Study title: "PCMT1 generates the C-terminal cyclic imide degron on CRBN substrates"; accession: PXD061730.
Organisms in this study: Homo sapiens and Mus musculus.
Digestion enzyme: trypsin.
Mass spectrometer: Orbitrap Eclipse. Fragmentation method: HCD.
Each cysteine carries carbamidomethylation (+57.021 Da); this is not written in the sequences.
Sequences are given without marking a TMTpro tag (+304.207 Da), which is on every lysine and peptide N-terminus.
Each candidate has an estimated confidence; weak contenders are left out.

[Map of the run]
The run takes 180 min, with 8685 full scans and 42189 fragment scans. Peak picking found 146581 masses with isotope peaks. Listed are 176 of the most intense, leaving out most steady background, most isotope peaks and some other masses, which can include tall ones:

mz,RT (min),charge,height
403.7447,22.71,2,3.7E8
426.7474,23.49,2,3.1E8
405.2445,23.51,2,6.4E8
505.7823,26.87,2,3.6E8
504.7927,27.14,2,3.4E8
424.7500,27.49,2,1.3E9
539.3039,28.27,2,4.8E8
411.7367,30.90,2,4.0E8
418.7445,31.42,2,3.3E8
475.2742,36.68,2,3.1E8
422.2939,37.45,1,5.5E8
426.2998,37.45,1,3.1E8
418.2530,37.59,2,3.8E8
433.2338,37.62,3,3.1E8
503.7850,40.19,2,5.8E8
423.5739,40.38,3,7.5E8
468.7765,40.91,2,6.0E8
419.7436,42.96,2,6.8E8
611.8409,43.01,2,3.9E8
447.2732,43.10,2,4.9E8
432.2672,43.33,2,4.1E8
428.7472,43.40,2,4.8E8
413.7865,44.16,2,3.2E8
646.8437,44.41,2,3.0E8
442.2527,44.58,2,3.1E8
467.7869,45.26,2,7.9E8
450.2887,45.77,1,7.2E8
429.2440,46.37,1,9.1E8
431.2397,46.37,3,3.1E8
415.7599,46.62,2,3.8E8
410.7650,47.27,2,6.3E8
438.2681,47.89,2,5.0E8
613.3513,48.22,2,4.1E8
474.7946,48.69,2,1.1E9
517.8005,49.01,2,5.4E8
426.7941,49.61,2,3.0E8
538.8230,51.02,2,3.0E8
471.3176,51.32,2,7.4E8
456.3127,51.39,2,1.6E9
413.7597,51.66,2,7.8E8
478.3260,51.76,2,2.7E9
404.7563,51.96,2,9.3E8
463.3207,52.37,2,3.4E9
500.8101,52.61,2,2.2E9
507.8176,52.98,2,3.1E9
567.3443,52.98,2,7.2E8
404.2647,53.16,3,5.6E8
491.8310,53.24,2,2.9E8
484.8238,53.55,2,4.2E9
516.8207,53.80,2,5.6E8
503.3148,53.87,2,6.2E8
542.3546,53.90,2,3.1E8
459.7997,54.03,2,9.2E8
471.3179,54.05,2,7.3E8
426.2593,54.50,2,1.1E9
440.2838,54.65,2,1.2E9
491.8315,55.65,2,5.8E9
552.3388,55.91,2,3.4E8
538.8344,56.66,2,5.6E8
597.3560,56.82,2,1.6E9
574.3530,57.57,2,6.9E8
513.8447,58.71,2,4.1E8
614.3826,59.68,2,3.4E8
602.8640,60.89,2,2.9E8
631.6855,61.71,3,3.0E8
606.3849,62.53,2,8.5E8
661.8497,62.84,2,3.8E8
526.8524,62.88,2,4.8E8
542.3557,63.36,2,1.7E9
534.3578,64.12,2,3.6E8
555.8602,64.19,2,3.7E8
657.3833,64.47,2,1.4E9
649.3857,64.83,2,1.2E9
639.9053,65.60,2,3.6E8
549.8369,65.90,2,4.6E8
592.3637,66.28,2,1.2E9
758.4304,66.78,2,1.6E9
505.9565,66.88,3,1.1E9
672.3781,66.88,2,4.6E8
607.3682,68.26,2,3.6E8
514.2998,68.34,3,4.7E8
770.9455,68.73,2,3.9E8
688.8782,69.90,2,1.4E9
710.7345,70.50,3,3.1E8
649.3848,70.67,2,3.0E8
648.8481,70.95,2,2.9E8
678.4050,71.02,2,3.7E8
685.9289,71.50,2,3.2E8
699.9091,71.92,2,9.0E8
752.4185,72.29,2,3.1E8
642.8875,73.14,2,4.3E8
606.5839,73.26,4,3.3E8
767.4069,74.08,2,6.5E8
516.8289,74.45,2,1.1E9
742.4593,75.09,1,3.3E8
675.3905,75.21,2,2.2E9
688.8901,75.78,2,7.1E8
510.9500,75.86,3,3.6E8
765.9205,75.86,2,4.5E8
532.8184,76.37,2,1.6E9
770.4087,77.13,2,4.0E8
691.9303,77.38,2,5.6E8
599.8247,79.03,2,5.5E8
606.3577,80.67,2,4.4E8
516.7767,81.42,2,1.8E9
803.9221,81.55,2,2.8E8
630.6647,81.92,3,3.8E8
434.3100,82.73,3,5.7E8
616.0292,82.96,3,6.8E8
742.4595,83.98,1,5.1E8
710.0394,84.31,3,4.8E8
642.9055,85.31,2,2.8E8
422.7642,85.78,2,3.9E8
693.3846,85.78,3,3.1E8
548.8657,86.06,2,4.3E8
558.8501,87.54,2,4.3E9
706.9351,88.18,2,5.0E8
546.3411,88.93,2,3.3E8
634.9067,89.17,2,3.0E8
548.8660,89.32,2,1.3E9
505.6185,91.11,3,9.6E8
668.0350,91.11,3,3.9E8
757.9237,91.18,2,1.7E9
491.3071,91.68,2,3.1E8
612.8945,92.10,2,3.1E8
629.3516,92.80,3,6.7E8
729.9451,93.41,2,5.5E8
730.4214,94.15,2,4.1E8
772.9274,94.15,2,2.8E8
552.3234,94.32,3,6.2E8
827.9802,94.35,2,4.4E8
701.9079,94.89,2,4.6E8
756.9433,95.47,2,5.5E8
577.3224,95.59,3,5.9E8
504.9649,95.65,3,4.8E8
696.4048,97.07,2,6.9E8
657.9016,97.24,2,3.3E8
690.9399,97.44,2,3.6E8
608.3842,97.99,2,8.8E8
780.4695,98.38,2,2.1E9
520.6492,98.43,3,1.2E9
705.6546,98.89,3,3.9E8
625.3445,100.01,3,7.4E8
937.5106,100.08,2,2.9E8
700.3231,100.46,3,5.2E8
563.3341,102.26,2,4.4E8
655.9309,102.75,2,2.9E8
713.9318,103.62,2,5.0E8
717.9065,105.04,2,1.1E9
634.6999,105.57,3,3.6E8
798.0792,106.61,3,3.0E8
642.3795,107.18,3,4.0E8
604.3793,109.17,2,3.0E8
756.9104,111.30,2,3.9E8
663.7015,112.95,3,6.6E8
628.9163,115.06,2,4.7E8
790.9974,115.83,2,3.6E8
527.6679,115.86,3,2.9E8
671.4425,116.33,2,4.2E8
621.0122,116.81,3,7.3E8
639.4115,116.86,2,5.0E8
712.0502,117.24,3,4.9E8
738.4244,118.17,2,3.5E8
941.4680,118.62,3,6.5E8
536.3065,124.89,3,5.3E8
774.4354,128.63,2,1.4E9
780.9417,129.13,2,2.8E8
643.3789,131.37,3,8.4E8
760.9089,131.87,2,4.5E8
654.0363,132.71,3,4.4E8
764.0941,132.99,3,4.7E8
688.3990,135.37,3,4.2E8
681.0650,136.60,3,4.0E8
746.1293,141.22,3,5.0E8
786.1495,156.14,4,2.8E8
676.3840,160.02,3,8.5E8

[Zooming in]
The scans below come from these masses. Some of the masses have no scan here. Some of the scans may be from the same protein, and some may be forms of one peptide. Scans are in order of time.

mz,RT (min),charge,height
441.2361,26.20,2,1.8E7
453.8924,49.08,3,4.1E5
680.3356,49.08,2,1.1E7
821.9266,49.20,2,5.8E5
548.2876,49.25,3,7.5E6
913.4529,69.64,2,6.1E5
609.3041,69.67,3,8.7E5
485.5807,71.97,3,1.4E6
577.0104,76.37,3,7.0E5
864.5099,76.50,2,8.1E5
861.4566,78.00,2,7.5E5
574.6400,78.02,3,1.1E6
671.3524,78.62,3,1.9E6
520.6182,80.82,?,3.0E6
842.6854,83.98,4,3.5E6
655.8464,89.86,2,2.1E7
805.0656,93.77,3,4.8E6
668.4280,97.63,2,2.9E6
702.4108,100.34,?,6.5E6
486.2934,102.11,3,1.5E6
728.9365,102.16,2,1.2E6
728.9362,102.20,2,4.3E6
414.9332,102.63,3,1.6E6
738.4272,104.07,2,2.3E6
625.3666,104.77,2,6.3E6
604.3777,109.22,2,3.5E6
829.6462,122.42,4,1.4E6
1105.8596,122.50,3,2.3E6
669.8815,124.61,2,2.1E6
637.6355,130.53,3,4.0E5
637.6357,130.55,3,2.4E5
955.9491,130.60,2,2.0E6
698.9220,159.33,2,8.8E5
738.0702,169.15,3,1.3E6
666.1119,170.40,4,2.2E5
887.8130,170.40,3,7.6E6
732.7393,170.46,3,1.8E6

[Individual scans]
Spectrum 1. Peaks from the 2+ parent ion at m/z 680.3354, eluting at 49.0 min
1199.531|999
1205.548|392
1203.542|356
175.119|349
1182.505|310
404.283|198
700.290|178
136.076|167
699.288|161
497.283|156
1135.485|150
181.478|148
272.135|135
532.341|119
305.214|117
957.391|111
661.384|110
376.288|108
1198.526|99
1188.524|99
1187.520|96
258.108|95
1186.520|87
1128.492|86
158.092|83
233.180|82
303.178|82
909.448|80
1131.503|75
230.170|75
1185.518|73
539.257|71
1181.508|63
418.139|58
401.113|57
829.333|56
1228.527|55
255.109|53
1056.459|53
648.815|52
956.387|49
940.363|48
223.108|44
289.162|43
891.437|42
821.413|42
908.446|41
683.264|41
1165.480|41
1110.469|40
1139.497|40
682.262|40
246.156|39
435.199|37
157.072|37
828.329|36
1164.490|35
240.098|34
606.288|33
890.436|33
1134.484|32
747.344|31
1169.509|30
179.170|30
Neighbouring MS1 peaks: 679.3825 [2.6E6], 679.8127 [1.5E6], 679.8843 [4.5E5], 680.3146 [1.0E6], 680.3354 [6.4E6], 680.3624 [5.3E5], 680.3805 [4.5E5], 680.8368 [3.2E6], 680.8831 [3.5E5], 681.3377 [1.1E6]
Hits: {"VQECSYNR": "99%"}
Source protein: Plakophilin-4 (Pkp4, Q68FH0)
Annotation: 175.119: y1, 289.162: y2, 539.257: y4, 699.288: y5, 828.329: y6, 956.387: y7, 404.283: b1, 532.341: b2, 661.384: b3, 821.413: b4, 908.446: b5, 158.092: y1-NH3, 272.135: y2-NH3, 435.199: y3-NH3, 682.262: y5-NH3, 890.436: b5-H2O, 376.288: a1, 418.139: QEC internal, 136.076: immonium Y, 305.214: intact tag

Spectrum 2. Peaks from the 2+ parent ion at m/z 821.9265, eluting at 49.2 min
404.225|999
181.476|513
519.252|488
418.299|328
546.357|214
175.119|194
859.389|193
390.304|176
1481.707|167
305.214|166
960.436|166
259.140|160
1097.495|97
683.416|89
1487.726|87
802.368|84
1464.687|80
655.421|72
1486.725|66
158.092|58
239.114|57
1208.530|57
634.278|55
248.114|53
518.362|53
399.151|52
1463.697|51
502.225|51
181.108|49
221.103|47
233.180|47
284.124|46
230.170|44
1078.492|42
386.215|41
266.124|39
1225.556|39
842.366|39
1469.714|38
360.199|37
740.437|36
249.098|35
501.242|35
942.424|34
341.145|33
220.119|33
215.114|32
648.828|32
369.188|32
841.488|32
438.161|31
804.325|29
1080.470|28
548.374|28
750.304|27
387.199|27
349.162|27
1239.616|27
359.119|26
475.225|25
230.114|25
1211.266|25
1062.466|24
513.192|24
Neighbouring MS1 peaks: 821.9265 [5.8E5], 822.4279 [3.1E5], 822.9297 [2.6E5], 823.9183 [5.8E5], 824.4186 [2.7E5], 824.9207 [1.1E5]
Hits: {"LQHTGPADDGATR": "99%"}
Source protein: Plakophilin-4 (Pkp4, Q68FH0)
Annotation: 175.119: y1, 404.225: y4, 519.252: y5, 634.278: y6, 802.368: y8, 859.389: y9, 960.436: y10, 1097.495: y11, 1225.556: y12, 418.299: b1, 546.357: b2, 683.416: b3, 841.488: b5, 648.828: b10^2, 158.092: y1-NH3, 259.140: y2-NH3, 386.215: y4-H2O, 387.199: y4-NH3, 501.242: y5-H2O, 502.225: y5-NH3, 842.366: y9-NH3, 942.424: y10-H2O, 1080.470: y11-NH3, 1208.530: y12-NH3, 390.304: a1, 518.362: a2, 655.421: a3, 221.103: HT-H2O internal, 230.114: GAT internal, 239.114: HT internal, 266.124: QH internal, 284.124: PAD internal, 341.145: GPAD internal, 359.119: ADDG internal, 399.151: PADD internal, 305.214: intact tag

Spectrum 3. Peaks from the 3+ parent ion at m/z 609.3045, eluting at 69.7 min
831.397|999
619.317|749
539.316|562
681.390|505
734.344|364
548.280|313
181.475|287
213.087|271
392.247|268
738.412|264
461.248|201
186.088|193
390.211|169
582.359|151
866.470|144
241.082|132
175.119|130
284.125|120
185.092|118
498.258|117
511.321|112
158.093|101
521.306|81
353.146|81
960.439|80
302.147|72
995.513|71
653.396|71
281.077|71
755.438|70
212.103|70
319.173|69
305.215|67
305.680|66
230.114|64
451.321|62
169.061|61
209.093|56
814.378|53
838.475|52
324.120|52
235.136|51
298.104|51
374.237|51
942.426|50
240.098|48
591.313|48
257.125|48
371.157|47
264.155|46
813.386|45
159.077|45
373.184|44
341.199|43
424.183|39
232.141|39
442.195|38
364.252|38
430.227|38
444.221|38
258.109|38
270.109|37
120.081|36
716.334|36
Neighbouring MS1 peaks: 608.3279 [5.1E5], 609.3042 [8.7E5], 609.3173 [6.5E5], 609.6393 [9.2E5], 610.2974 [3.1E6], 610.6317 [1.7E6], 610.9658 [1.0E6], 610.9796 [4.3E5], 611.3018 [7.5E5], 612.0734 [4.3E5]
Hits: {"SFAAGQEPDASAASGR": "99%"}
Source protein: Sentrin-specific protease 7 (Senp7, Q8BUH8)
Annotation: 175.119: y1, 232.141: y2, 319.173: y3, 390.211: y4, 461.248: y5, 548.280: y6, 619.317: y7, 734.344: y8, 831.397: y9, 960.439: y10, 392.247: b1, 539.316: b2, 681.390: b4, 738.412: b5, 866.470: b6, 995.513: b7, 158.093: y1-NH3, 302.147: y3-NH3, 373.184: y4-NH3, 444.221: y5-NH3, 716.334: y8-H2O, 813.386: y9-H2O, 814.378: y9-NH3, 942.426: y10-H2O, 521.306: b2-H2O, 364.252: a1, 511.321: a2, 582.359: a3, 653.396: a4, 838.475: a6, 159.077: AS internal, 185.092: PD-CO internal, 186.088: GQ internal, 212.103: ASA-H2O internal, 213.087: PD internal, 230.114: ASA internal, 240.098: QE-H2O internal, 257.125: AGQ internal, 258.109: QE internal, 284.125: PDA internal, 371.157: PDAS internal, 442.195: PDASA internal, 120.081: immonium F, 305.215: intact tag

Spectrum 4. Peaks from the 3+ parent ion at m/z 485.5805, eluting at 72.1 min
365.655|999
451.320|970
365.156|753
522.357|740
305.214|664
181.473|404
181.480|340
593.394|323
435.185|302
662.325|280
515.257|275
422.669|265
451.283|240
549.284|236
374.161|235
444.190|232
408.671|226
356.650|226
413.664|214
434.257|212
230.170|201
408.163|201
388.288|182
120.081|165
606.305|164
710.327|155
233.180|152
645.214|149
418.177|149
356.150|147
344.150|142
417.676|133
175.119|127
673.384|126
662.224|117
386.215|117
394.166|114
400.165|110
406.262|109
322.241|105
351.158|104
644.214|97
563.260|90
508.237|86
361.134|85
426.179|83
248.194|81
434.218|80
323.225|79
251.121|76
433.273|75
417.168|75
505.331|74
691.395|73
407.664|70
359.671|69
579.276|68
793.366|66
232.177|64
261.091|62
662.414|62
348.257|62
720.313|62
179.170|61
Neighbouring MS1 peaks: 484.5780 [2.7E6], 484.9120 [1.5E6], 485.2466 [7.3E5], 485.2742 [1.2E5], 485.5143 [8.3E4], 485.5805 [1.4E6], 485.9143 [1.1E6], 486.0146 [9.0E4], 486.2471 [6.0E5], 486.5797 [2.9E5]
Hits: no peptide assigned

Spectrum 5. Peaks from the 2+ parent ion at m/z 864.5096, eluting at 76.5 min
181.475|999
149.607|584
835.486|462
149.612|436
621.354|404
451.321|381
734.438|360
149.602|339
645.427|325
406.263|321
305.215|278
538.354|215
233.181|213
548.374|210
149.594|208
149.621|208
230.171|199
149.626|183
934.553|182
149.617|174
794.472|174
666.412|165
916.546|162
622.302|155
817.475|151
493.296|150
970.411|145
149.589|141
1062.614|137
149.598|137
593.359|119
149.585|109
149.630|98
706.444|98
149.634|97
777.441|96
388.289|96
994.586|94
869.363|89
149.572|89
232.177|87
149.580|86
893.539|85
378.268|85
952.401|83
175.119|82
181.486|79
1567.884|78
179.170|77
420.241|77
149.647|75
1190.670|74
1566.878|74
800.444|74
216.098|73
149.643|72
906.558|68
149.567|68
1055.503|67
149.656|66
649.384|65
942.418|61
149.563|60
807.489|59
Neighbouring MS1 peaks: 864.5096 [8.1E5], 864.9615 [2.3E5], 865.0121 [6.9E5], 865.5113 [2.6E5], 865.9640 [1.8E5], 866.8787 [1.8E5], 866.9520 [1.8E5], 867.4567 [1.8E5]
Hits: {"TSQLTVQQSK": "99%"}
Source protein: Zinc finger CCCH domain-containing protein 11A (Zc3h11a, Q6NZF1)
Annotation: 451.321: y1, 538.354: y2, 666.412: y3, 794.472: y4, 893.539: y5, 994.586: y6, 406.263: b1, 493.296: b2, 621.354: b3, 734.438: b4, 835.486: b5, 934.553: b6, 1062.614: b7, 1190.670: b8, 649.384: y3-NH3, 777.441: y4-NH3, 817.475: b5-H2O, 916.546: b6-H2O, 378.268: a1, 593.359: a3, 706.444: a4, 807.489: a5, 906.558: a6, 305.215: intact tag

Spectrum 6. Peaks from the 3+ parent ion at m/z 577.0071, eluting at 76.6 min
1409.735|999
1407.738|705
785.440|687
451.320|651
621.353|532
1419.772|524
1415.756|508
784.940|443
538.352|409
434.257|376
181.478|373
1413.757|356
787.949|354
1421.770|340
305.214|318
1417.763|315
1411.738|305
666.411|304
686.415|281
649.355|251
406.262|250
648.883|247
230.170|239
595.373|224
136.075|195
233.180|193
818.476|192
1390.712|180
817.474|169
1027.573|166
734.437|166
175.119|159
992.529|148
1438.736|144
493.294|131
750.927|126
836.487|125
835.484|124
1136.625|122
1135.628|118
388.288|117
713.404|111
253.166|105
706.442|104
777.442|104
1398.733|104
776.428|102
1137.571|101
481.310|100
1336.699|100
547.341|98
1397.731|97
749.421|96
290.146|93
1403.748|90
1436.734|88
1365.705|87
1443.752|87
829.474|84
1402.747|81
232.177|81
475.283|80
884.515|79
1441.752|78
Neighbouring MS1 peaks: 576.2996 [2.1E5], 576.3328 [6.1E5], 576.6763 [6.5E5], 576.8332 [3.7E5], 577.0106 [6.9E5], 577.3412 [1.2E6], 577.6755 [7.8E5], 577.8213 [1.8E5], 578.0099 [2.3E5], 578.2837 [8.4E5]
Hits: {"TSQLTVQQSK with an M+1 precursor": "70%", "TSQLTVQ[+0.9840]QSK": "20%"}
Source protein: Zinc finger CCCH domain-containing protein 11A (Zc3h11a, Q6NZF1)
Annotation for the leading candidate: 451.320: y1, 538.352: y2, 666.411: y3, 406.262: b1, 493.294: b2, 621.353: b3, 734.437: b4, 835.484: b5, 777.442: y4-NH3, 475.283: b2-H2O, 817.474: b5-H2O, 706.442: a4, 305.214: intact tag, 818.476: b5-H2O+i, 836.487: b5+i

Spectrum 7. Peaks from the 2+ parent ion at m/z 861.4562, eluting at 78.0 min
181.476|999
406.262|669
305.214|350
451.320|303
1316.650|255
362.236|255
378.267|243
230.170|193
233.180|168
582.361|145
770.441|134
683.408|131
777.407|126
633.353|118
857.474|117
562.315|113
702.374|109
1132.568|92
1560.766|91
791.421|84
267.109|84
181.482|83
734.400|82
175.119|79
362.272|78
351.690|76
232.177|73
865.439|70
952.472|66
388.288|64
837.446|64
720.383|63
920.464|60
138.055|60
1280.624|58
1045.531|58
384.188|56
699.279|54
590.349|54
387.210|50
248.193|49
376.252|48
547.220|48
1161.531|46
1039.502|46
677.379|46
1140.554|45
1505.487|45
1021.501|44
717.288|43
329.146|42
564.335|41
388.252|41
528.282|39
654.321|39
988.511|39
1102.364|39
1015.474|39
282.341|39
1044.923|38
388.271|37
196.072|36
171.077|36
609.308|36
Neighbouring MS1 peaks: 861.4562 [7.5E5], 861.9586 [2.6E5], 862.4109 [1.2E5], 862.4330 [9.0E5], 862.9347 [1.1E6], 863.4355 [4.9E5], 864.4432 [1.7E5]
Hits: {"TPSSGMSSTMK": "99%"}
Source protein: E3 ubiquitin-protein ligase UBR4 (Ubr4, A2AN08)
Annotation: 451.320: y1, 582.361: y2, 683.408: y3, 770.441: y4, 857.474: y5, 988.511: y6, 1045.531: y7, 1132.568: y8, 1316.650: y10, 406.262: b1, 590.349: b3, 677.379: b4, 734.400: b5, 865.439: b6, 952.472: b7, 1039.502: b8, 1140.554: b9, 1021.501: b8-H2O, 378.267: a1, 837.446: a6, 329.146: PSSG internal, 547.220: PSSGMS internal, 305.214: intact tag

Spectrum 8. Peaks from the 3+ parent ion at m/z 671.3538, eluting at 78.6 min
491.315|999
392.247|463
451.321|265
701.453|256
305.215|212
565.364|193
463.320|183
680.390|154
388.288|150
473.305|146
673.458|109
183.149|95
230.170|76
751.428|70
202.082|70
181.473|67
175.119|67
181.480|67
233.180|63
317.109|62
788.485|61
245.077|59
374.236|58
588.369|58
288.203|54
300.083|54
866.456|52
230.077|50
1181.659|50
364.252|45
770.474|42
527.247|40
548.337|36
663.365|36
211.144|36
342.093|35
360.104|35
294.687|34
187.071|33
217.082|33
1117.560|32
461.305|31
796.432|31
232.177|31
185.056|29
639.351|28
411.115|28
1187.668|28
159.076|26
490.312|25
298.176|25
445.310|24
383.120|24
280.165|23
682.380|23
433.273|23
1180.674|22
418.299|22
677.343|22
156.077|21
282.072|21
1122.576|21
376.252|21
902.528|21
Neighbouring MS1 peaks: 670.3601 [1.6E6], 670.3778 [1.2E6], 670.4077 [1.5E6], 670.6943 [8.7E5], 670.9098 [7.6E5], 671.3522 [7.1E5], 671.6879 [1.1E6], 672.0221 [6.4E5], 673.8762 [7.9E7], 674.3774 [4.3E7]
Hits: {"SVPISNDEDADNK": "99%"}
Source protein: Serine--tRNA ligase, cytoplasmic (Sars1, P26638)
Annotation: 451.321: y1, 565.364: y2, 680.390: y3, 751.428: y4, 866.456: y5, 392.247: b1, 491.315: b2, 588.369: b3, 701.453: b4, 788.485: b5, 902.528: b6, 548.337: y2-NH3, 663.365: y3-NH3, 473.305: b2-H2O, 770.474: b5-H2O, 364.252: a1, 463.320: a2, 673.458: a4, 159.076: DA-CO internal, 183.149: PI-CO internal, 187.071: DA internal, 202.082: SN internal, 211.144: PI internal, 217.082: DE-CO internal, 230.077: ND internal, 245.077: DE internal, 280.165: PIS-H2O internal, 298.176: PIS internal, 317.109: SND internal, 342.093: DED-H2O internal, 360.104: DED internal, 527.247: PISND internal, 305.215: intact tag

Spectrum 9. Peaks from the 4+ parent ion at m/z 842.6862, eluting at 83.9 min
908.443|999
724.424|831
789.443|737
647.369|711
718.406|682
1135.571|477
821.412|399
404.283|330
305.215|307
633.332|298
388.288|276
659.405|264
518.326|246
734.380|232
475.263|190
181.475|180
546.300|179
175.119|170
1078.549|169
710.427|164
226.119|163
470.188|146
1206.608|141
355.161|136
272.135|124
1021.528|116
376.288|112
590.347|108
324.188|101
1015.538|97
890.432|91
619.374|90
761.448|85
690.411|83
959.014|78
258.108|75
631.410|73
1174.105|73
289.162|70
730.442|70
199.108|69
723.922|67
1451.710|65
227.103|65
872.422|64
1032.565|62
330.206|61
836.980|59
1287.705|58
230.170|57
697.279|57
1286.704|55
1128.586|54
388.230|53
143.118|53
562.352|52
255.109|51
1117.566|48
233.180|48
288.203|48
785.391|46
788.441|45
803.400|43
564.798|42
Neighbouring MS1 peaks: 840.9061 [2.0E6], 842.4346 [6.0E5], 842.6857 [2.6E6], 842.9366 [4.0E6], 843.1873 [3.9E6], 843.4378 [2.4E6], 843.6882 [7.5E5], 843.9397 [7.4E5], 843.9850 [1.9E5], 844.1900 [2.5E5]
Hits: {"VNEAAPEKPQEDSGTAGGISSTSASVNR": "99%"}
Source protein: E3 ubiquitin-protein ligase UBR4 (Ubr4, A2AN08)
Annotation: 175.119: y1, 289.162: y2, 388.230: y3, 475.263: y4, 546.300: y5, 633.332: y6, 734.380: y7, 821.412: y8, 908.443: y9, 1021.528: y10, 1078.549: y11, 1135.571: y12, 1206.608: y13, 1451.710: y16, 404.283: b1, 518.326: b2, 647.369: b3, 718.406: b4, 789.443: b5, 1015.538: b7, 724.424: b8^2, 836.980: b10^2, 959.014: b12^2, 1174.105: b18^2, 272.135: y2-NH3, 803.400: y8-H2O, 890.432: y9-H2O, 1117.566: y12-H2O, 376.288: a1, 619.374: a3, 690.411: a4, 761.448: a5, 199.108: PE-CO internal, 226.119: PQ internal, 227.103: PE internal, 258.108: QE internal, 355.161: PQE internal, 470.188: PQED internal, 562.352: EK internal, 659.405: PEK internal, 730.442: APEK internal, 305.215: intact tag

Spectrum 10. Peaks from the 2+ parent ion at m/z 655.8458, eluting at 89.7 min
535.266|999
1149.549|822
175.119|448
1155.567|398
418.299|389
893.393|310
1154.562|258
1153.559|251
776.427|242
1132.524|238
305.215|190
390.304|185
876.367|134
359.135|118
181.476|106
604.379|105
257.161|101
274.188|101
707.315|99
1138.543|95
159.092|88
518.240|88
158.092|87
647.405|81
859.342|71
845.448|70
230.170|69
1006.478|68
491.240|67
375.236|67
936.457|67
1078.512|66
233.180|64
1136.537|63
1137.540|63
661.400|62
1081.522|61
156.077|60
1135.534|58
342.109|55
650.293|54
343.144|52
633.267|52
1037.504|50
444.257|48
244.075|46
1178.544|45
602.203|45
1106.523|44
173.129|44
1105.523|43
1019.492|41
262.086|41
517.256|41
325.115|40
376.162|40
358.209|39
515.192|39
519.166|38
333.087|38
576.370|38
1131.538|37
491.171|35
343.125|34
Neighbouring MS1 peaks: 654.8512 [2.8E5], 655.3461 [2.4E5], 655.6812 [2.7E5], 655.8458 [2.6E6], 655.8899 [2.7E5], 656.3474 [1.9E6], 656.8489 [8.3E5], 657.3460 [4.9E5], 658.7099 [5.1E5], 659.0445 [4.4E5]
Hits: {"IWGDCTVR": "99%"}
Source protein: Serine--tRNA ligase, cytoplasmic (Sars1, P26638)
Annotation: 175.119: y1, 274.188: y2, 375.236: y3, 535.266: y4, 650.293: y5, 707.315: y6, 893.393: y7, 418.299: b1, 604.379: b2, 661.400: b3, 776.427: b4, 936.457: b5, 1037.504: b6, 158.092: y1-NH3, 257.161: y2-NH3, 358.209: y3-NH3, 517.256: y4-H2O, 518.240: y4-NH3, 633.267: y5-NH3, 876.367: y7-NH3, 1019.492: b6-H2O, 390.304: a1, 244.075: CT-H2O internal, 262.086: CT internal, 333.087: GDC internal, 359.135: WGD internal, 519.166: WGDC internal, 159.092: immonium W, 305.215: intact tag

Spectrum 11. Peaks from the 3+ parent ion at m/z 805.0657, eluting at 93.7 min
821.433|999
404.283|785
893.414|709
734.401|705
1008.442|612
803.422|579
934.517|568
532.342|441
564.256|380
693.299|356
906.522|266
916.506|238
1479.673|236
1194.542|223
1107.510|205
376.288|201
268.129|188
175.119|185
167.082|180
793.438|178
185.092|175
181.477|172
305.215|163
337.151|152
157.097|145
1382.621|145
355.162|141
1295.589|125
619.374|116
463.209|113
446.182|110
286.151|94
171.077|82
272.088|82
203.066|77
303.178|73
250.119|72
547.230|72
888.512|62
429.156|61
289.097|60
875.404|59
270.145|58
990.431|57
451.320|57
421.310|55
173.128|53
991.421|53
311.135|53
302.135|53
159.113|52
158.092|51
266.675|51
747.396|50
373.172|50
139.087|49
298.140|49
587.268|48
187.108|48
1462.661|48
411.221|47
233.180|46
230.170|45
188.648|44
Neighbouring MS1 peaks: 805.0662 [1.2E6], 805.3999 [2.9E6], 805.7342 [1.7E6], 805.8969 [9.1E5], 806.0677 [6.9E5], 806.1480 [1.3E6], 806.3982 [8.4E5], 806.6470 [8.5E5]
Hits: {"VQSDSLPSTSVDSIETCQR": "99%"}
Source protein: Sentrin-specific protease 7 (Senp7, Q8BUH8)
Annotation: 175.119: y1, 303.178: y2, 463.209: y3, 564.256: y4, 693.299: y5, 893.414: y7, 1008.442: y8, 1107.510: y9, 1194.542: y10, 1295.589: y11, 1382.621: y12, 1479.673: y13, 404.283: b1, 532.342: b2, 619.374: b3, 734.401: b4, 821.433: b5, 934.517: b6, 158.092: y1-NH3, 286.151: y2-NH3, 446.182: y3-NH3, 547.230: y4-NH3, 875.404: y7-H2O, 990.431: y8-H2O, 991.421: y8-NH3, 1462.661: y13-NH3, 803.422: b5-H2O, 916.506: b6-H2O, 376.288: a1, 793.438: a5, 906.522: a6, 157.097: PS-CO internal, 159.113: SV-CO internal, 167.082: PS-H2O internal, 185.092: PS internal, 187.108: SV internal, 203.066: SD internal, 289.097: CQ internal, 302.135: SVD internal, 373.172: PSTS internal, 587.268: PSTSVD internal, 305.215: intact tag

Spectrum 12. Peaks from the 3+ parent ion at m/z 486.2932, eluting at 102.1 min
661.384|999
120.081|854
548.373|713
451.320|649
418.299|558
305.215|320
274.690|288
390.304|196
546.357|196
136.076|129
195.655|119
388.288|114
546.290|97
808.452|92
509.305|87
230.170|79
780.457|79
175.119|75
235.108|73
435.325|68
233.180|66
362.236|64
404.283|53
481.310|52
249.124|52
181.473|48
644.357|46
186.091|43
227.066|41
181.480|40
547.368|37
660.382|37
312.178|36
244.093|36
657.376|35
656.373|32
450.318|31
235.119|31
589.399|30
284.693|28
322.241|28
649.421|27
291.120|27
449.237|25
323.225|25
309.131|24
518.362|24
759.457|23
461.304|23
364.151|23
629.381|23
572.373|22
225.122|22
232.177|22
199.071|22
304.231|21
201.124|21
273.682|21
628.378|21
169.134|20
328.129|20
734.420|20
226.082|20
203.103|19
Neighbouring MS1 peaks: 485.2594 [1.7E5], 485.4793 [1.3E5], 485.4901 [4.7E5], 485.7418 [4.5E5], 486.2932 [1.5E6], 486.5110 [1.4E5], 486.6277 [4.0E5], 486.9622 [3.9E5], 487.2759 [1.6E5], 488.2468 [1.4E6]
Hits: {"IQDFTPK": "99%"}
Source protein: FHF complex subunit HOOK interacting protein 2A (Fhip2a, Q8CDM8)
Annotation: 451.320: y1, 548.373: y2, 274.690: y2^2, 649.421: y3, 418.299: b1, 546.357: b2, 661.384: b3, 808.452: b4, 644.357: b3-NH3, 390.304: a1, 518.362: a2, 780.457: a4, 244.093: QD internal, 249.124: FT internal, 364.151: DFT internal, 120.081: immonium F, 305.215: intact tag

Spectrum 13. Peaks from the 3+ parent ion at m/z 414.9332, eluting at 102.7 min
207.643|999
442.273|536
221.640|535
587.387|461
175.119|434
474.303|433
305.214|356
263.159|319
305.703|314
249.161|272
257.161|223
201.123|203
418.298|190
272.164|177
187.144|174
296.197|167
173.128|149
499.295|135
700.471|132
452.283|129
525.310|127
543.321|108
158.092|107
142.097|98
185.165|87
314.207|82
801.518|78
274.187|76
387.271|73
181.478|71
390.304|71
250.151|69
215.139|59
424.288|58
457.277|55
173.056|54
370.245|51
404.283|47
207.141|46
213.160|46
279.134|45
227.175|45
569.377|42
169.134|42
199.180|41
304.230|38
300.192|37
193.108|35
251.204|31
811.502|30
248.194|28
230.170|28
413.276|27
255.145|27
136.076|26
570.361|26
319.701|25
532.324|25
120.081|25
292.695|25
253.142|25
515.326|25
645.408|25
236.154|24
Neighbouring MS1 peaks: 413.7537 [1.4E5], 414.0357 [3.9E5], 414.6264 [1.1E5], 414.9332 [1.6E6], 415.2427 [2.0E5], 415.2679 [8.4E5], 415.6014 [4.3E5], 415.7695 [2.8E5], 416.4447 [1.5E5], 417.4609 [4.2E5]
Hits: {"HTLLSLVR": "99%"}
Source protein: E3 ubiquitin-protein ligase UBR4 (Ubr4, A2AN08)
Annotation: 175.119: y1, 274.187: y2, 387.271: y3, 474.303: y4, 587.387: y5, 700.471: y6, 801.518: y7, 442.273: b1, 221.640: b1^2, 543.321: b2, 272.164: b2^2, 158.092: y1-NH3, 257.161: y2-NH3, 370.245: y3-NH3, 457.277: y4-NH3, 569.377: y5-H2O, 570.361: y5-NH3, 525.310: b2-H2O, 263.159: b2-H2O^2, 319.701: b3-H2O^2, 515.326: a2, 173.128: LS-CO internal, 185.165: LV-CO internal, 187.144: TL-CO internal, 199.180: LL-CO internal, 201.123: LS internal, 213.160: LV internal, 215.139: TL internal, 227.175: LL internal, 296.197: LLS-H2O internal, 300.192: SLV internal, 314.207: LLS internal, 413.276: LSLV internal, 305.214: intact tag

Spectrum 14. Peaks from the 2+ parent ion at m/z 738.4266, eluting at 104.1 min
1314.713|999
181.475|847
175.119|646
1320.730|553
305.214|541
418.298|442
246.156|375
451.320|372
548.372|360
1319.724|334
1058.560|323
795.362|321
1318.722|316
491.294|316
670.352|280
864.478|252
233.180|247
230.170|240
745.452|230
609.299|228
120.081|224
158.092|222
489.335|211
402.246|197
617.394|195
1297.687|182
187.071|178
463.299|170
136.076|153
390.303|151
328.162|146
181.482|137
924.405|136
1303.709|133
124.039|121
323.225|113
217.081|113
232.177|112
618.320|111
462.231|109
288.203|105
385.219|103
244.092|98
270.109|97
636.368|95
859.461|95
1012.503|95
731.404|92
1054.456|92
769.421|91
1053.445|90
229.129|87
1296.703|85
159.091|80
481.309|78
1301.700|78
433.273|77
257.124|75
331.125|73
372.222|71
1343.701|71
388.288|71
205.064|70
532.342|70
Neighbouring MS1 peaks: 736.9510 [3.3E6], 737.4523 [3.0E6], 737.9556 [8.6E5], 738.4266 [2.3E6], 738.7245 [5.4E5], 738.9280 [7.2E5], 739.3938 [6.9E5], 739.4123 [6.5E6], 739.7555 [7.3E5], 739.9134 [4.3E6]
Hits: {"LAQQLSENLR": "99%"}
Source protein: Phospholipid-transporting ATPase ABCA3 (Abca3, Q8R420)
Annotation: 175.119: y1, 288.203: y2, 402.246: y3, 618.320: y5, 731.404: y6, 859.461: y7, 1058.560: y9, 418.298: b1, 489.335: b2, 617.394: b3, 745.452: b4, 158.092: y1-NH3, 385.219: y3-NH3, 390.303: a1, 328.162: AQQ internal, 331.125: SEN internal, 305.214: intact tag

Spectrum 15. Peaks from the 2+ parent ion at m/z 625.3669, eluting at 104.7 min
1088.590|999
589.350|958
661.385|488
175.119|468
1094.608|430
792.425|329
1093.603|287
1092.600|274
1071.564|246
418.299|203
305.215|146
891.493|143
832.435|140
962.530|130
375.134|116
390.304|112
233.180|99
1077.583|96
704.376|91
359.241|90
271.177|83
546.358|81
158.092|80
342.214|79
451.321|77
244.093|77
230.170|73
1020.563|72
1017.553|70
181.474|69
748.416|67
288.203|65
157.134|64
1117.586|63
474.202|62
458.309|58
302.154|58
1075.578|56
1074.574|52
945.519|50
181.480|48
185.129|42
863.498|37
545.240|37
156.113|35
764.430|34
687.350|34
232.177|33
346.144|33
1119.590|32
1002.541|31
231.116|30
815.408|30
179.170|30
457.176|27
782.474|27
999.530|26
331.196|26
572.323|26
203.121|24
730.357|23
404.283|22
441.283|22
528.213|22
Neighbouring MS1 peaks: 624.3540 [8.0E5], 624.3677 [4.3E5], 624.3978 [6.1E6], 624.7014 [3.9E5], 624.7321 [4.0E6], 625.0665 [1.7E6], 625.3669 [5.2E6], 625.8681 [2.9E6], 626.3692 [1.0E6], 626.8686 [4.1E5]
Hits: {"IQDMVAIR": "99%"}
Source protein: E3 ubiquitin-protein ligase UBR4 (Ubr4, A2AN08)
Annotation: 175.119: y1, 288.203: y2, 359.241: y3, 458.309: y4, 589.350: y5, 704.376: y6, 832.435: y7, 418.299: b1, 546.358: b2, 661.385: b3, 792.425: b4, 891.493: b5, 962.530: b6, 158.092: y1-NH3, 271.177: y2-NH3, 342.214: y3-NH3, 441.283: y4-NH3, 572.323: y5-NH3, 687.350: y6-NH3, 815.408: y7-NH3, 390.304: a1, 764.430: a4, 863.498: a5, 157.134: AI-CO internal, 185.129: AI internal, 203.121: MV-CO internal, 231.116: MV internal, 244.093: QD internal, 302.154: MVA internal, 346.144: DMV internal, 375.134: QDM internal, 474.202: QDMV internal, 305.215: intact tag

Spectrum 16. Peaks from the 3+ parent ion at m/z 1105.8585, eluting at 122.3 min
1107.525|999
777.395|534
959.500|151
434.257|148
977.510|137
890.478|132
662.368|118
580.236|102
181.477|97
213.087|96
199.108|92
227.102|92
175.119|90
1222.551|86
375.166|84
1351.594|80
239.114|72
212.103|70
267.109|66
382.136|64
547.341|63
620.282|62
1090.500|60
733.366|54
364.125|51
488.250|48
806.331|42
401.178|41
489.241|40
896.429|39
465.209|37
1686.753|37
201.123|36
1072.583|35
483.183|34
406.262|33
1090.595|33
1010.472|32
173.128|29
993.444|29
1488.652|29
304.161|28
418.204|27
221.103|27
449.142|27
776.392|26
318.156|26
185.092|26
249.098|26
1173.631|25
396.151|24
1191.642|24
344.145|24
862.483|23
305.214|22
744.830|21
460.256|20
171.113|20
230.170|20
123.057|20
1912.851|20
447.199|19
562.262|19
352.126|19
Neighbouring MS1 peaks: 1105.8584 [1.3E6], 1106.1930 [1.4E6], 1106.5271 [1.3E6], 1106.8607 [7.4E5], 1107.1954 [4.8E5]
Hits: {"ELDDISLTPDPEPTHEDPNYLMANER": "99%"}
Source protein: Protein RUFY3 (Rufy3, Q9D394)
Annotation: 175.119: y1, 304.161: y2, 418.204: y3, 489.241: y4, 620.282: y5, 733.366: y6, 896.429: y7, 1010.472: y8, 1107.525: y9, 1222.551: y10, 1351.594: y11, 1488.652: y12, 744.830: y12^2, 1686.753: y14, 1912.851: y16, 434.257: b1, 547.341: b2, 662.368: b3, 777.395: b4, 890.478: b5, 977.510: b6, 1090.595: b7, 1191.642: b8, 401.178: y3-NH3, 993.444: y8-NH3, 1090.500: y9-NH3, 959.500: b6-H2O, 1072.583: b7-H2O, 1173.631: b8-H2O, 406.262: a1, 862.483: a5, 171.113: TP-CO internal, 173.128: IS-CO internal, 185.092: PD-CO internal, 199.108: TP internal, 201.123: IS internal, 212.103: PN internal, 213.087: PD internal, 221.103: TH-H2O internal, 227.102: PE internal, 239.114: TH internal, 249.098: HE-H2O internal, 267.109: HE internal, 344.145: LDD internal, 364.125: HED-H2O internal, 375.166: PNY internal, 382.136: HED internal, 465.209: EPTH internal, 483.183: THED internal, 488.250: PNYL internal, 562.262: PEPTH internal, 580.236: PTHED internal, 305.214: intact tag

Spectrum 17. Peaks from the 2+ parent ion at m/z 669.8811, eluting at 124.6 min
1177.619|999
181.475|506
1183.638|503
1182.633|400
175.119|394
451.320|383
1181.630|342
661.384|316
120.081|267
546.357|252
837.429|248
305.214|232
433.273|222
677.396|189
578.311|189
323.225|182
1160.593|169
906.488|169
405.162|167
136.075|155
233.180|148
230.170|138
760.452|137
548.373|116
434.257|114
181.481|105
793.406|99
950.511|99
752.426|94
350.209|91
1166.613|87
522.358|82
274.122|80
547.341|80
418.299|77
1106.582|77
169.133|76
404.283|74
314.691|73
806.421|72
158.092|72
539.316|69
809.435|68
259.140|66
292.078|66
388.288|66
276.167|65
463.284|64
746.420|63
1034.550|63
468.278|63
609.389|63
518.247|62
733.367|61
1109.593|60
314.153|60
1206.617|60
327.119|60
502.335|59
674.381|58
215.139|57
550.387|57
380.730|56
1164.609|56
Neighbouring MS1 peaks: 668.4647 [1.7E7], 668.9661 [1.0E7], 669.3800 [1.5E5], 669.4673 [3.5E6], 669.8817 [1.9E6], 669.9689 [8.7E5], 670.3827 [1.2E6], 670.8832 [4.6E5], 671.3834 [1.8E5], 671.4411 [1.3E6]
Hits: {"QLMCLLTR": "99%"}
Source protein: E3 ubiquitin-protein ligase UBR4 (Ubr4, A2AN08)
Annotation: 175.119: y1, 276.167: y2, 502.335: y4, 793.406: y6, 906.488: y7, 433.273: b1, 546.357: b2, 677.396: b3, 837.429: b4, 950.511: b5, 158.092: y1-NH3, 259.140: y2-NH3, 809.435: a4, 305.214: intact tag

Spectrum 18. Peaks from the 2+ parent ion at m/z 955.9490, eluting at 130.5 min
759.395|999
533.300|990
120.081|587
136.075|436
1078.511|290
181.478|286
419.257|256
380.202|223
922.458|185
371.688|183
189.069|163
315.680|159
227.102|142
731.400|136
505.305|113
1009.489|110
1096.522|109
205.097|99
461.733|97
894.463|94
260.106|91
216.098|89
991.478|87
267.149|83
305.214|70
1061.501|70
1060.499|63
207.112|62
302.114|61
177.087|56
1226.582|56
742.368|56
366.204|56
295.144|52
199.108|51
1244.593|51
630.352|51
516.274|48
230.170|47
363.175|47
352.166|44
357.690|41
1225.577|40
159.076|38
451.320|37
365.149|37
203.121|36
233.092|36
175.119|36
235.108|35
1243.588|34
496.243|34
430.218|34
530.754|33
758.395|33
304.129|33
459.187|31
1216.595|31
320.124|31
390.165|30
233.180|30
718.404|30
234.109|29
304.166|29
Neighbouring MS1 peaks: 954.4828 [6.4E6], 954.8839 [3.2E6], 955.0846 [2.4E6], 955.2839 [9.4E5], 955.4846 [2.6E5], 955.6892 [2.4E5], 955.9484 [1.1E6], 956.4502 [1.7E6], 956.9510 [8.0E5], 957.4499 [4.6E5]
Hits: {"NNPEYSSFFGVMGAS": "99%"}
Source protein: V-type proton ATPase 16 kDa proteolipid subunit c (Atp6v0c, P63082)
Annotation: 177.087: y2, 234.109: y3, 365.149: y4, 419.257: b1, 533.300: b2, 630.352: b3, 759.395: b4, 922.458: b5, 1009.489: b6, 1096.522: b7, 1243.588: b8, 159.076: y2-H2O, 216.098: y3-H2O, 516.274: b2-NH3, 742.368: b4-NH3, 991.478: b6-H2O, 1078.511: b7-H2O, 1225.577: b8-H2O, 505.305: a2, 731.400: a4, 894.463: a5, 189.069: MG internal, 199.108: PE-CO internal, 205.097: FG internal, 207.112: SF-CO internal, 227.102: PE internal, 235.108: SF internal, 260.106: MGA internal, 267.149: FF-CO internal, 295.144: FF internal, 304.166: FGV internal, 352.166: FFG internal, 390.165: PEY internal, 120.081: immonium F, 136.075: immonium Y, 305.214: intact tag, 1226.582: b8-H2O+i, 1244.593: b8+i

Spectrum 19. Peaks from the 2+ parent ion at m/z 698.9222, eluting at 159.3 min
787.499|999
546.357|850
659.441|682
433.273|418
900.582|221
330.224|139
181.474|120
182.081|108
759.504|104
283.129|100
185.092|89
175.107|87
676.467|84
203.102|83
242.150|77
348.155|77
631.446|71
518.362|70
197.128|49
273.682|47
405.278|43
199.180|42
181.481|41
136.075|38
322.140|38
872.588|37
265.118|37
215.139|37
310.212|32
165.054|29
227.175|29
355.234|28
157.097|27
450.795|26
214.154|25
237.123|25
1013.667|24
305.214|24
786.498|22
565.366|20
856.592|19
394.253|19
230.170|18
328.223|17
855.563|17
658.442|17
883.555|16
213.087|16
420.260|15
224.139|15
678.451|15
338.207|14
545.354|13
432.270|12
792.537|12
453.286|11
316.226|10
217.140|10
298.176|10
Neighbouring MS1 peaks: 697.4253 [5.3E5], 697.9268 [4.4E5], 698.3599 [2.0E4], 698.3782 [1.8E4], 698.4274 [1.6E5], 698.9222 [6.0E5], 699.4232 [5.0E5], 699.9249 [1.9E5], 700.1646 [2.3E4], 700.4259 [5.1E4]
Hits: {"QLLQLLTTY": "99%"}
Source protein: E3 ubiquitin-protein ligase UBR4 (Ubr4, A2AN08)
Annotation: 182.081: y1, 283.129: y2, 433.273: b1, 546.357: b2, 659.441: b3, 787.499: b4, 900.582: b5, 1013.667: b6, 265.118: y2-H2O, 883.555: b5-NH3, 405.278: a1, 518.362: a2, 631.446: a3, 759.504: a4, 872.588: a5, 175.107: TT-CO internal, 185.092: TT-H2O internal, 197.128: LT-H2O internal, 199.180: LL-CO internal, 203.102: TT internal, 214.154: LQ-CO internal, 215.139: LT internal, 227.175: LL internal, 242.150: LQ internal, 310.212: LLT-H2O internal, 328.223: LLT internal, 355.234: LLQ internal, 136.075: immonium Y, 305.214: intact tag

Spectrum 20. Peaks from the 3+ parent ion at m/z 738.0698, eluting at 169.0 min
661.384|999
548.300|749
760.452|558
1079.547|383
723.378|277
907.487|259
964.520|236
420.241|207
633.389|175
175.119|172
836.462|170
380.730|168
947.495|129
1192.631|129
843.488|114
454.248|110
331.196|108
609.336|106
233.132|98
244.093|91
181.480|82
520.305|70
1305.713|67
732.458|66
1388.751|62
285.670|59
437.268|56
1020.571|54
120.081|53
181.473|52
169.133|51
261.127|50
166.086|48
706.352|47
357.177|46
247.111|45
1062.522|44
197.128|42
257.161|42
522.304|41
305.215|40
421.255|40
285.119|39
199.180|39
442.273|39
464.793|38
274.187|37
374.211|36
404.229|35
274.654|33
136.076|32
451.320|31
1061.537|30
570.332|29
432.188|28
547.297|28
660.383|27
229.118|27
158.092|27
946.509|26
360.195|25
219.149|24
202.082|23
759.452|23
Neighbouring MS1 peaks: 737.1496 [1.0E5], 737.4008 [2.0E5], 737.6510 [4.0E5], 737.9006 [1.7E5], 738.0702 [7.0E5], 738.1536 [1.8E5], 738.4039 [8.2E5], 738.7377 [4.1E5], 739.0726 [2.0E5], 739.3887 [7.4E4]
Hits: {"DQLVM[+15.9949]LLDQINSTFVR": "99%"}
Source protein: E3 ubiquitin-protein ligase UBR4 (Ubr4, A2AN08)
Annotation: 175.119: y1, 274.187: y2, 421.255: y3, 522.304: y4, 609.336: y5, 723.378: y6, 836.462: y7, 964.520: y8, 1079.547: y9, 1192.631: y10, 1305.713: y11, 420.241: b1, 548.300: b2, 661.384: b3, 760.452: b4, 907.487: b5, 1020.571: b6, 158.092: y1-NH3, 257.161: y2-NH3, 404.229: y3-NH3, 706.352: y6-NH3, 946.509: y8-H2O, 947.495: y8-NH3, 1061.537: y9-H2O, 1062.522: y9-NH3, 1388.751: y12-CH4SO, 843.488: b5-CH4SO, 520.305: a2, 633.389: a3, 732.458: a4, 202.082: NS internal, 229.118: LD internal, 233.132: M[+15.9949]L-CO internal, 244.093: DQ internal, 247.111: VM[+15.9949] internal, 261.127: M[+15.9949]L internal, 357.177: LDQ internal, 360.195: LVM[+15.9949] internal, 374.211: M[+15.9949]LL internal, 120.081: immonium F, 305.215: intact tag

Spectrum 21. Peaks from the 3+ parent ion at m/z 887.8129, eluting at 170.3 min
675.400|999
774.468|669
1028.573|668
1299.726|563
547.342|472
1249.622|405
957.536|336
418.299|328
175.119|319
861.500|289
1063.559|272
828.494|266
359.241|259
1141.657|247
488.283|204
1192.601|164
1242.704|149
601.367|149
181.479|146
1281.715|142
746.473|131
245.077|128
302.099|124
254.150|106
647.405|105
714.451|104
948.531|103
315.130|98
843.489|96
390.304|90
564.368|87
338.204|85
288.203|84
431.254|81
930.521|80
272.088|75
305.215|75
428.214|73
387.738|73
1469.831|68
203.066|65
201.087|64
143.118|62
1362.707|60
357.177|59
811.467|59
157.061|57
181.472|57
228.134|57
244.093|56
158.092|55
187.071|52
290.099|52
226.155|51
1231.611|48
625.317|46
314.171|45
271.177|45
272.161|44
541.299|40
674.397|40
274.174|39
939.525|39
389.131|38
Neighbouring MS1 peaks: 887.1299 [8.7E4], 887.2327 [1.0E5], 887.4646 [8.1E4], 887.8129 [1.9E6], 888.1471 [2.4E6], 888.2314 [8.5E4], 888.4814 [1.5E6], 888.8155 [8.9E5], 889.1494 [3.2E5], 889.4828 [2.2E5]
Hits: {"LEQVSSDEGIGTLAENLLEALR": "99%"}
Source protein: E3 ubiquitin-protein ligase UBR4 (Ubr4, A2AN08)
Annotation: 175.119: y1, 288.203: y2, 359.241: y3, 488.283: y4, 601.367: y5, 714.451: y6, 828.494: y7, 957.536: y8, 1028.573: y9, 1141.657: y10, 1242.704: y11, 1299.726: y12, 1469.831: y14, 418.299: b1, 547.342: b2, 675.400: b3, 774.468: b4, 861.500: b5, 948.531: b6, 1063.559: b7, 1192.601: b8, 1249.622: b9, 1362.707: b10, 158.092: y1-NH3, 271.177: y2-NH3, 811.467: y7-NH3, 939.525: y8-H2O, 1281.715: y12-H2O, 843.489: b5-H2O, 930.521: b6-H2O, 1231.611: b9-H2O, 390.304: a1, 647.405: a3, 746.473: a4, 187.071: EG internal, 201.087: AE internal, 203.066: SD internal, 228.134: QV internal, 244.093: EN internal, 245.077: DE internal, 254.150: IGT-H2O internal, 272.088: SSD-H2O internal, 272.161: IGT internal, 290.099: SSD internal, 302.099: DEG internal, 314.171: LAE internal, 315.130: AEN internal, 357.177: EQV internal, 389.131: SDEG internal, 428.214: LAEN internal, 305.215: intact tag

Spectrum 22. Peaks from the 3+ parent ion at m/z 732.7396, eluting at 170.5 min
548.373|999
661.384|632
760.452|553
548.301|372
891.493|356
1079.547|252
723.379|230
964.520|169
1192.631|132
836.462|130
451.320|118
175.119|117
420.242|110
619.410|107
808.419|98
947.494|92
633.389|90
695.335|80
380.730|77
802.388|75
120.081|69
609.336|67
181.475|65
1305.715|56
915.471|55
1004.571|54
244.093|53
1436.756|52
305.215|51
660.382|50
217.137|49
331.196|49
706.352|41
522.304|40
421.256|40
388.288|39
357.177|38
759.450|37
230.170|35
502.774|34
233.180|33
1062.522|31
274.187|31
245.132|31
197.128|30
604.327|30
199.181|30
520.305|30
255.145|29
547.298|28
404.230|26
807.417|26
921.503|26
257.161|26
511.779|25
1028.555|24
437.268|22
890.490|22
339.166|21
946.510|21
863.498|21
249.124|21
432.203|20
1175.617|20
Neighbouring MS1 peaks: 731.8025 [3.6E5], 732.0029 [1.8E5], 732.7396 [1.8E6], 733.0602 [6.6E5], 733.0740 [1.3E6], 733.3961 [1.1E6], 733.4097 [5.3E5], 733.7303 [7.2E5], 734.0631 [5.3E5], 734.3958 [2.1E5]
Relative to scan 20, this peptide measures about 15.99 Da lighter. Recurring here: scan 20's y4, y5, y6, y7, y8, y9, y10 and y11. Moved by the same mass: that scan's b5 to 891.493, b6 to 1004.571.
Hits: {"DQLVMLLDQINSTFVR": "99%"}
Source protein: E3 ubiquitin-protein ligase UBR4 (Ubr4, A2AN08)
Annotation: 175.119: y1, 274.187: y2, 421.256: y3, 522.304: y4, 609.336: y5, 723.379: y6, 836.462: y7, 964.520: y8, 1079.547: y9, 1192.631: y10, 1305.715: y11, 1436.756: y12, 420.242: b1, 548.301: b2, 661.384: b3, 760.452: b4, 891.493: b5, 1004.571: b6, 257.161: y2-NH3, 404.230: y3-NH3, 706.352: y6-NH3, 946.510: y8-H2O, 947.494: y8-NH3, 1062.522: y9-NH3, 520.305: a2, 633.389: a3, 863.498: a5, 217.137: ML-CO internal, 244.093: DQ internal, 245.132: ML internal, 249.124: TF internal, 357.177: LDQ internal, 120.081: immonium F, 305.215: intact tag
Another precursor seems to contribute: ETCLITFLLAGIECPR (3+), giving 432.203: y3, 695.335: b3, 802.388: y7, 808.419: b4, 915.471: y8, 921.503: b5, 1028.555: y9, 1175.617: y10

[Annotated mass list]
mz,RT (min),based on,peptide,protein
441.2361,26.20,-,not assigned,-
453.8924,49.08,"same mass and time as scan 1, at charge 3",VQECSYNR,Pkp4
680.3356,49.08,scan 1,VQECSYNR,Pkp4
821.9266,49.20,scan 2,LQHTGPADDGATR,Pkp4
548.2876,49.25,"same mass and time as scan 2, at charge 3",LQHTGPADDGATR,Pkp4
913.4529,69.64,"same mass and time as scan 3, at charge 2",SFAAGQEPDASAASGR,Senp7
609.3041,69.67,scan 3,SFAAGQEPDASAASGR,Senp7
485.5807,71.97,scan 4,not assigned,-
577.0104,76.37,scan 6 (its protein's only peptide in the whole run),TSQLTVQQSK with an M+1 precursor (uncertain),Zc3h11a (rests on one peptide)
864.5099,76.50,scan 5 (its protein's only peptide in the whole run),TSQLTVQQSK,Zc3h11a (rests on one peptide)
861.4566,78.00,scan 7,TPSSGMSSTMK,Ubr4
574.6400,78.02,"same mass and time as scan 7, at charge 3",TPSSGMSSTMK,Ubr4
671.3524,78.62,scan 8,SVPISNDEDADNK,Sars1
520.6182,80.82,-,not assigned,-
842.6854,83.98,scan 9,VNEAAPEKPQEDSGTAGGISSTSASVNR,Ubr4
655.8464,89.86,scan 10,IWGDCTVR,Sars1
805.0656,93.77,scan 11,VQSDSLPSTSVDSIETCQR,Senp7
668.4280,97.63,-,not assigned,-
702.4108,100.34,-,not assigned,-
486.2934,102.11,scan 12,IQDFTPK,Fhip2a
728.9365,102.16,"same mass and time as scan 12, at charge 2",IQDFTPK,Fhip2a
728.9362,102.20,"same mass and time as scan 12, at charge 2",IQDFTPK,Fhip2a
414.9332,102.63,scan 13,HTLLSLVR,Ubr4
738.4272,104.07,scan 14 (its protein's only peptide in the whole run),LAQQLSENLR,Abca3 (rests on one peptide)
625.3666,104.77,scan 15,IQDMVAIR,Ubr4
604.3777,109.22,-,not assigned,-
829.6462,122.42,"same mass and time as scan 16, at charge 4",ELDDISLTPDPEPTHEDPNYLMANER,Rufy3
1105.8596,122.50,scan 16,ELDDISLTPDPEPTHEDPNYLMANER,Rufy3
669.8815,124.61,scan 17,QLMCLLTR,Ubr4
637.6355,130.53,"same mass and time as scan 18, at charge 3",NNPEYSSFFGVMGAS,Atp6v0c
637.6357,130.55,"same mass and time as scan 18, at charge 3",NNPEYSSFFGVMGAS,Atp6v0c
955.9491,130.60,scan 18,NNPEYSSFFGVMGAS,Atp6v0c
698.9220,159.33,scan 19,QLLQLLTTY,Ubr4
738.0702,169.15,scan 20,DQLVM[+15.9949]LLDQINSTFVR,Ubr4
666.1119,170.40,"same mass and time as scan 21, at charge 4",LEQVSSDEGIGTLAENLLEALR,Ubr4
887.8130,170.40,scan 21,LEQVSSDEGIGTLAENLLEALR,Ubr4
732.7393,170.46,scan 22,DQLVMLLDQINSTFVR,Ubr4

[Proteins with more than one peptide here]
- Scans 1 and 2: 2 peptides of Plakophilin-4 (Pkp4, Q68FH0). These scans cover residues 488-508 of its 1190 residues.
- Scans 3 and 11: 2 peptides of Sentrin-specific protease 7 (Senp7, Q8BUH8). These scans cover residues 124-142 and 363-378 of its 1037 residues.
- Scans 7, 9, 13, 15, 17, 19, 20, 21 and 22: 8 peptides of E3 ubiquitin-protein ligase UBR4 (Ubr4, A2AN08). These scans cover residues 1285-1292, 1489-1497, 1730-1740, 2209-2216, 3764-3791, 3924-3931, 4589-4604 and 4748-4769 of its 5180 residues.
- Scans 8 and 10: 2 peptides of Serine--tRNA ligase, cytoplasmic (Sars1, P26638). These scans cover residues 142-154 and 158-165 of its 512 residues.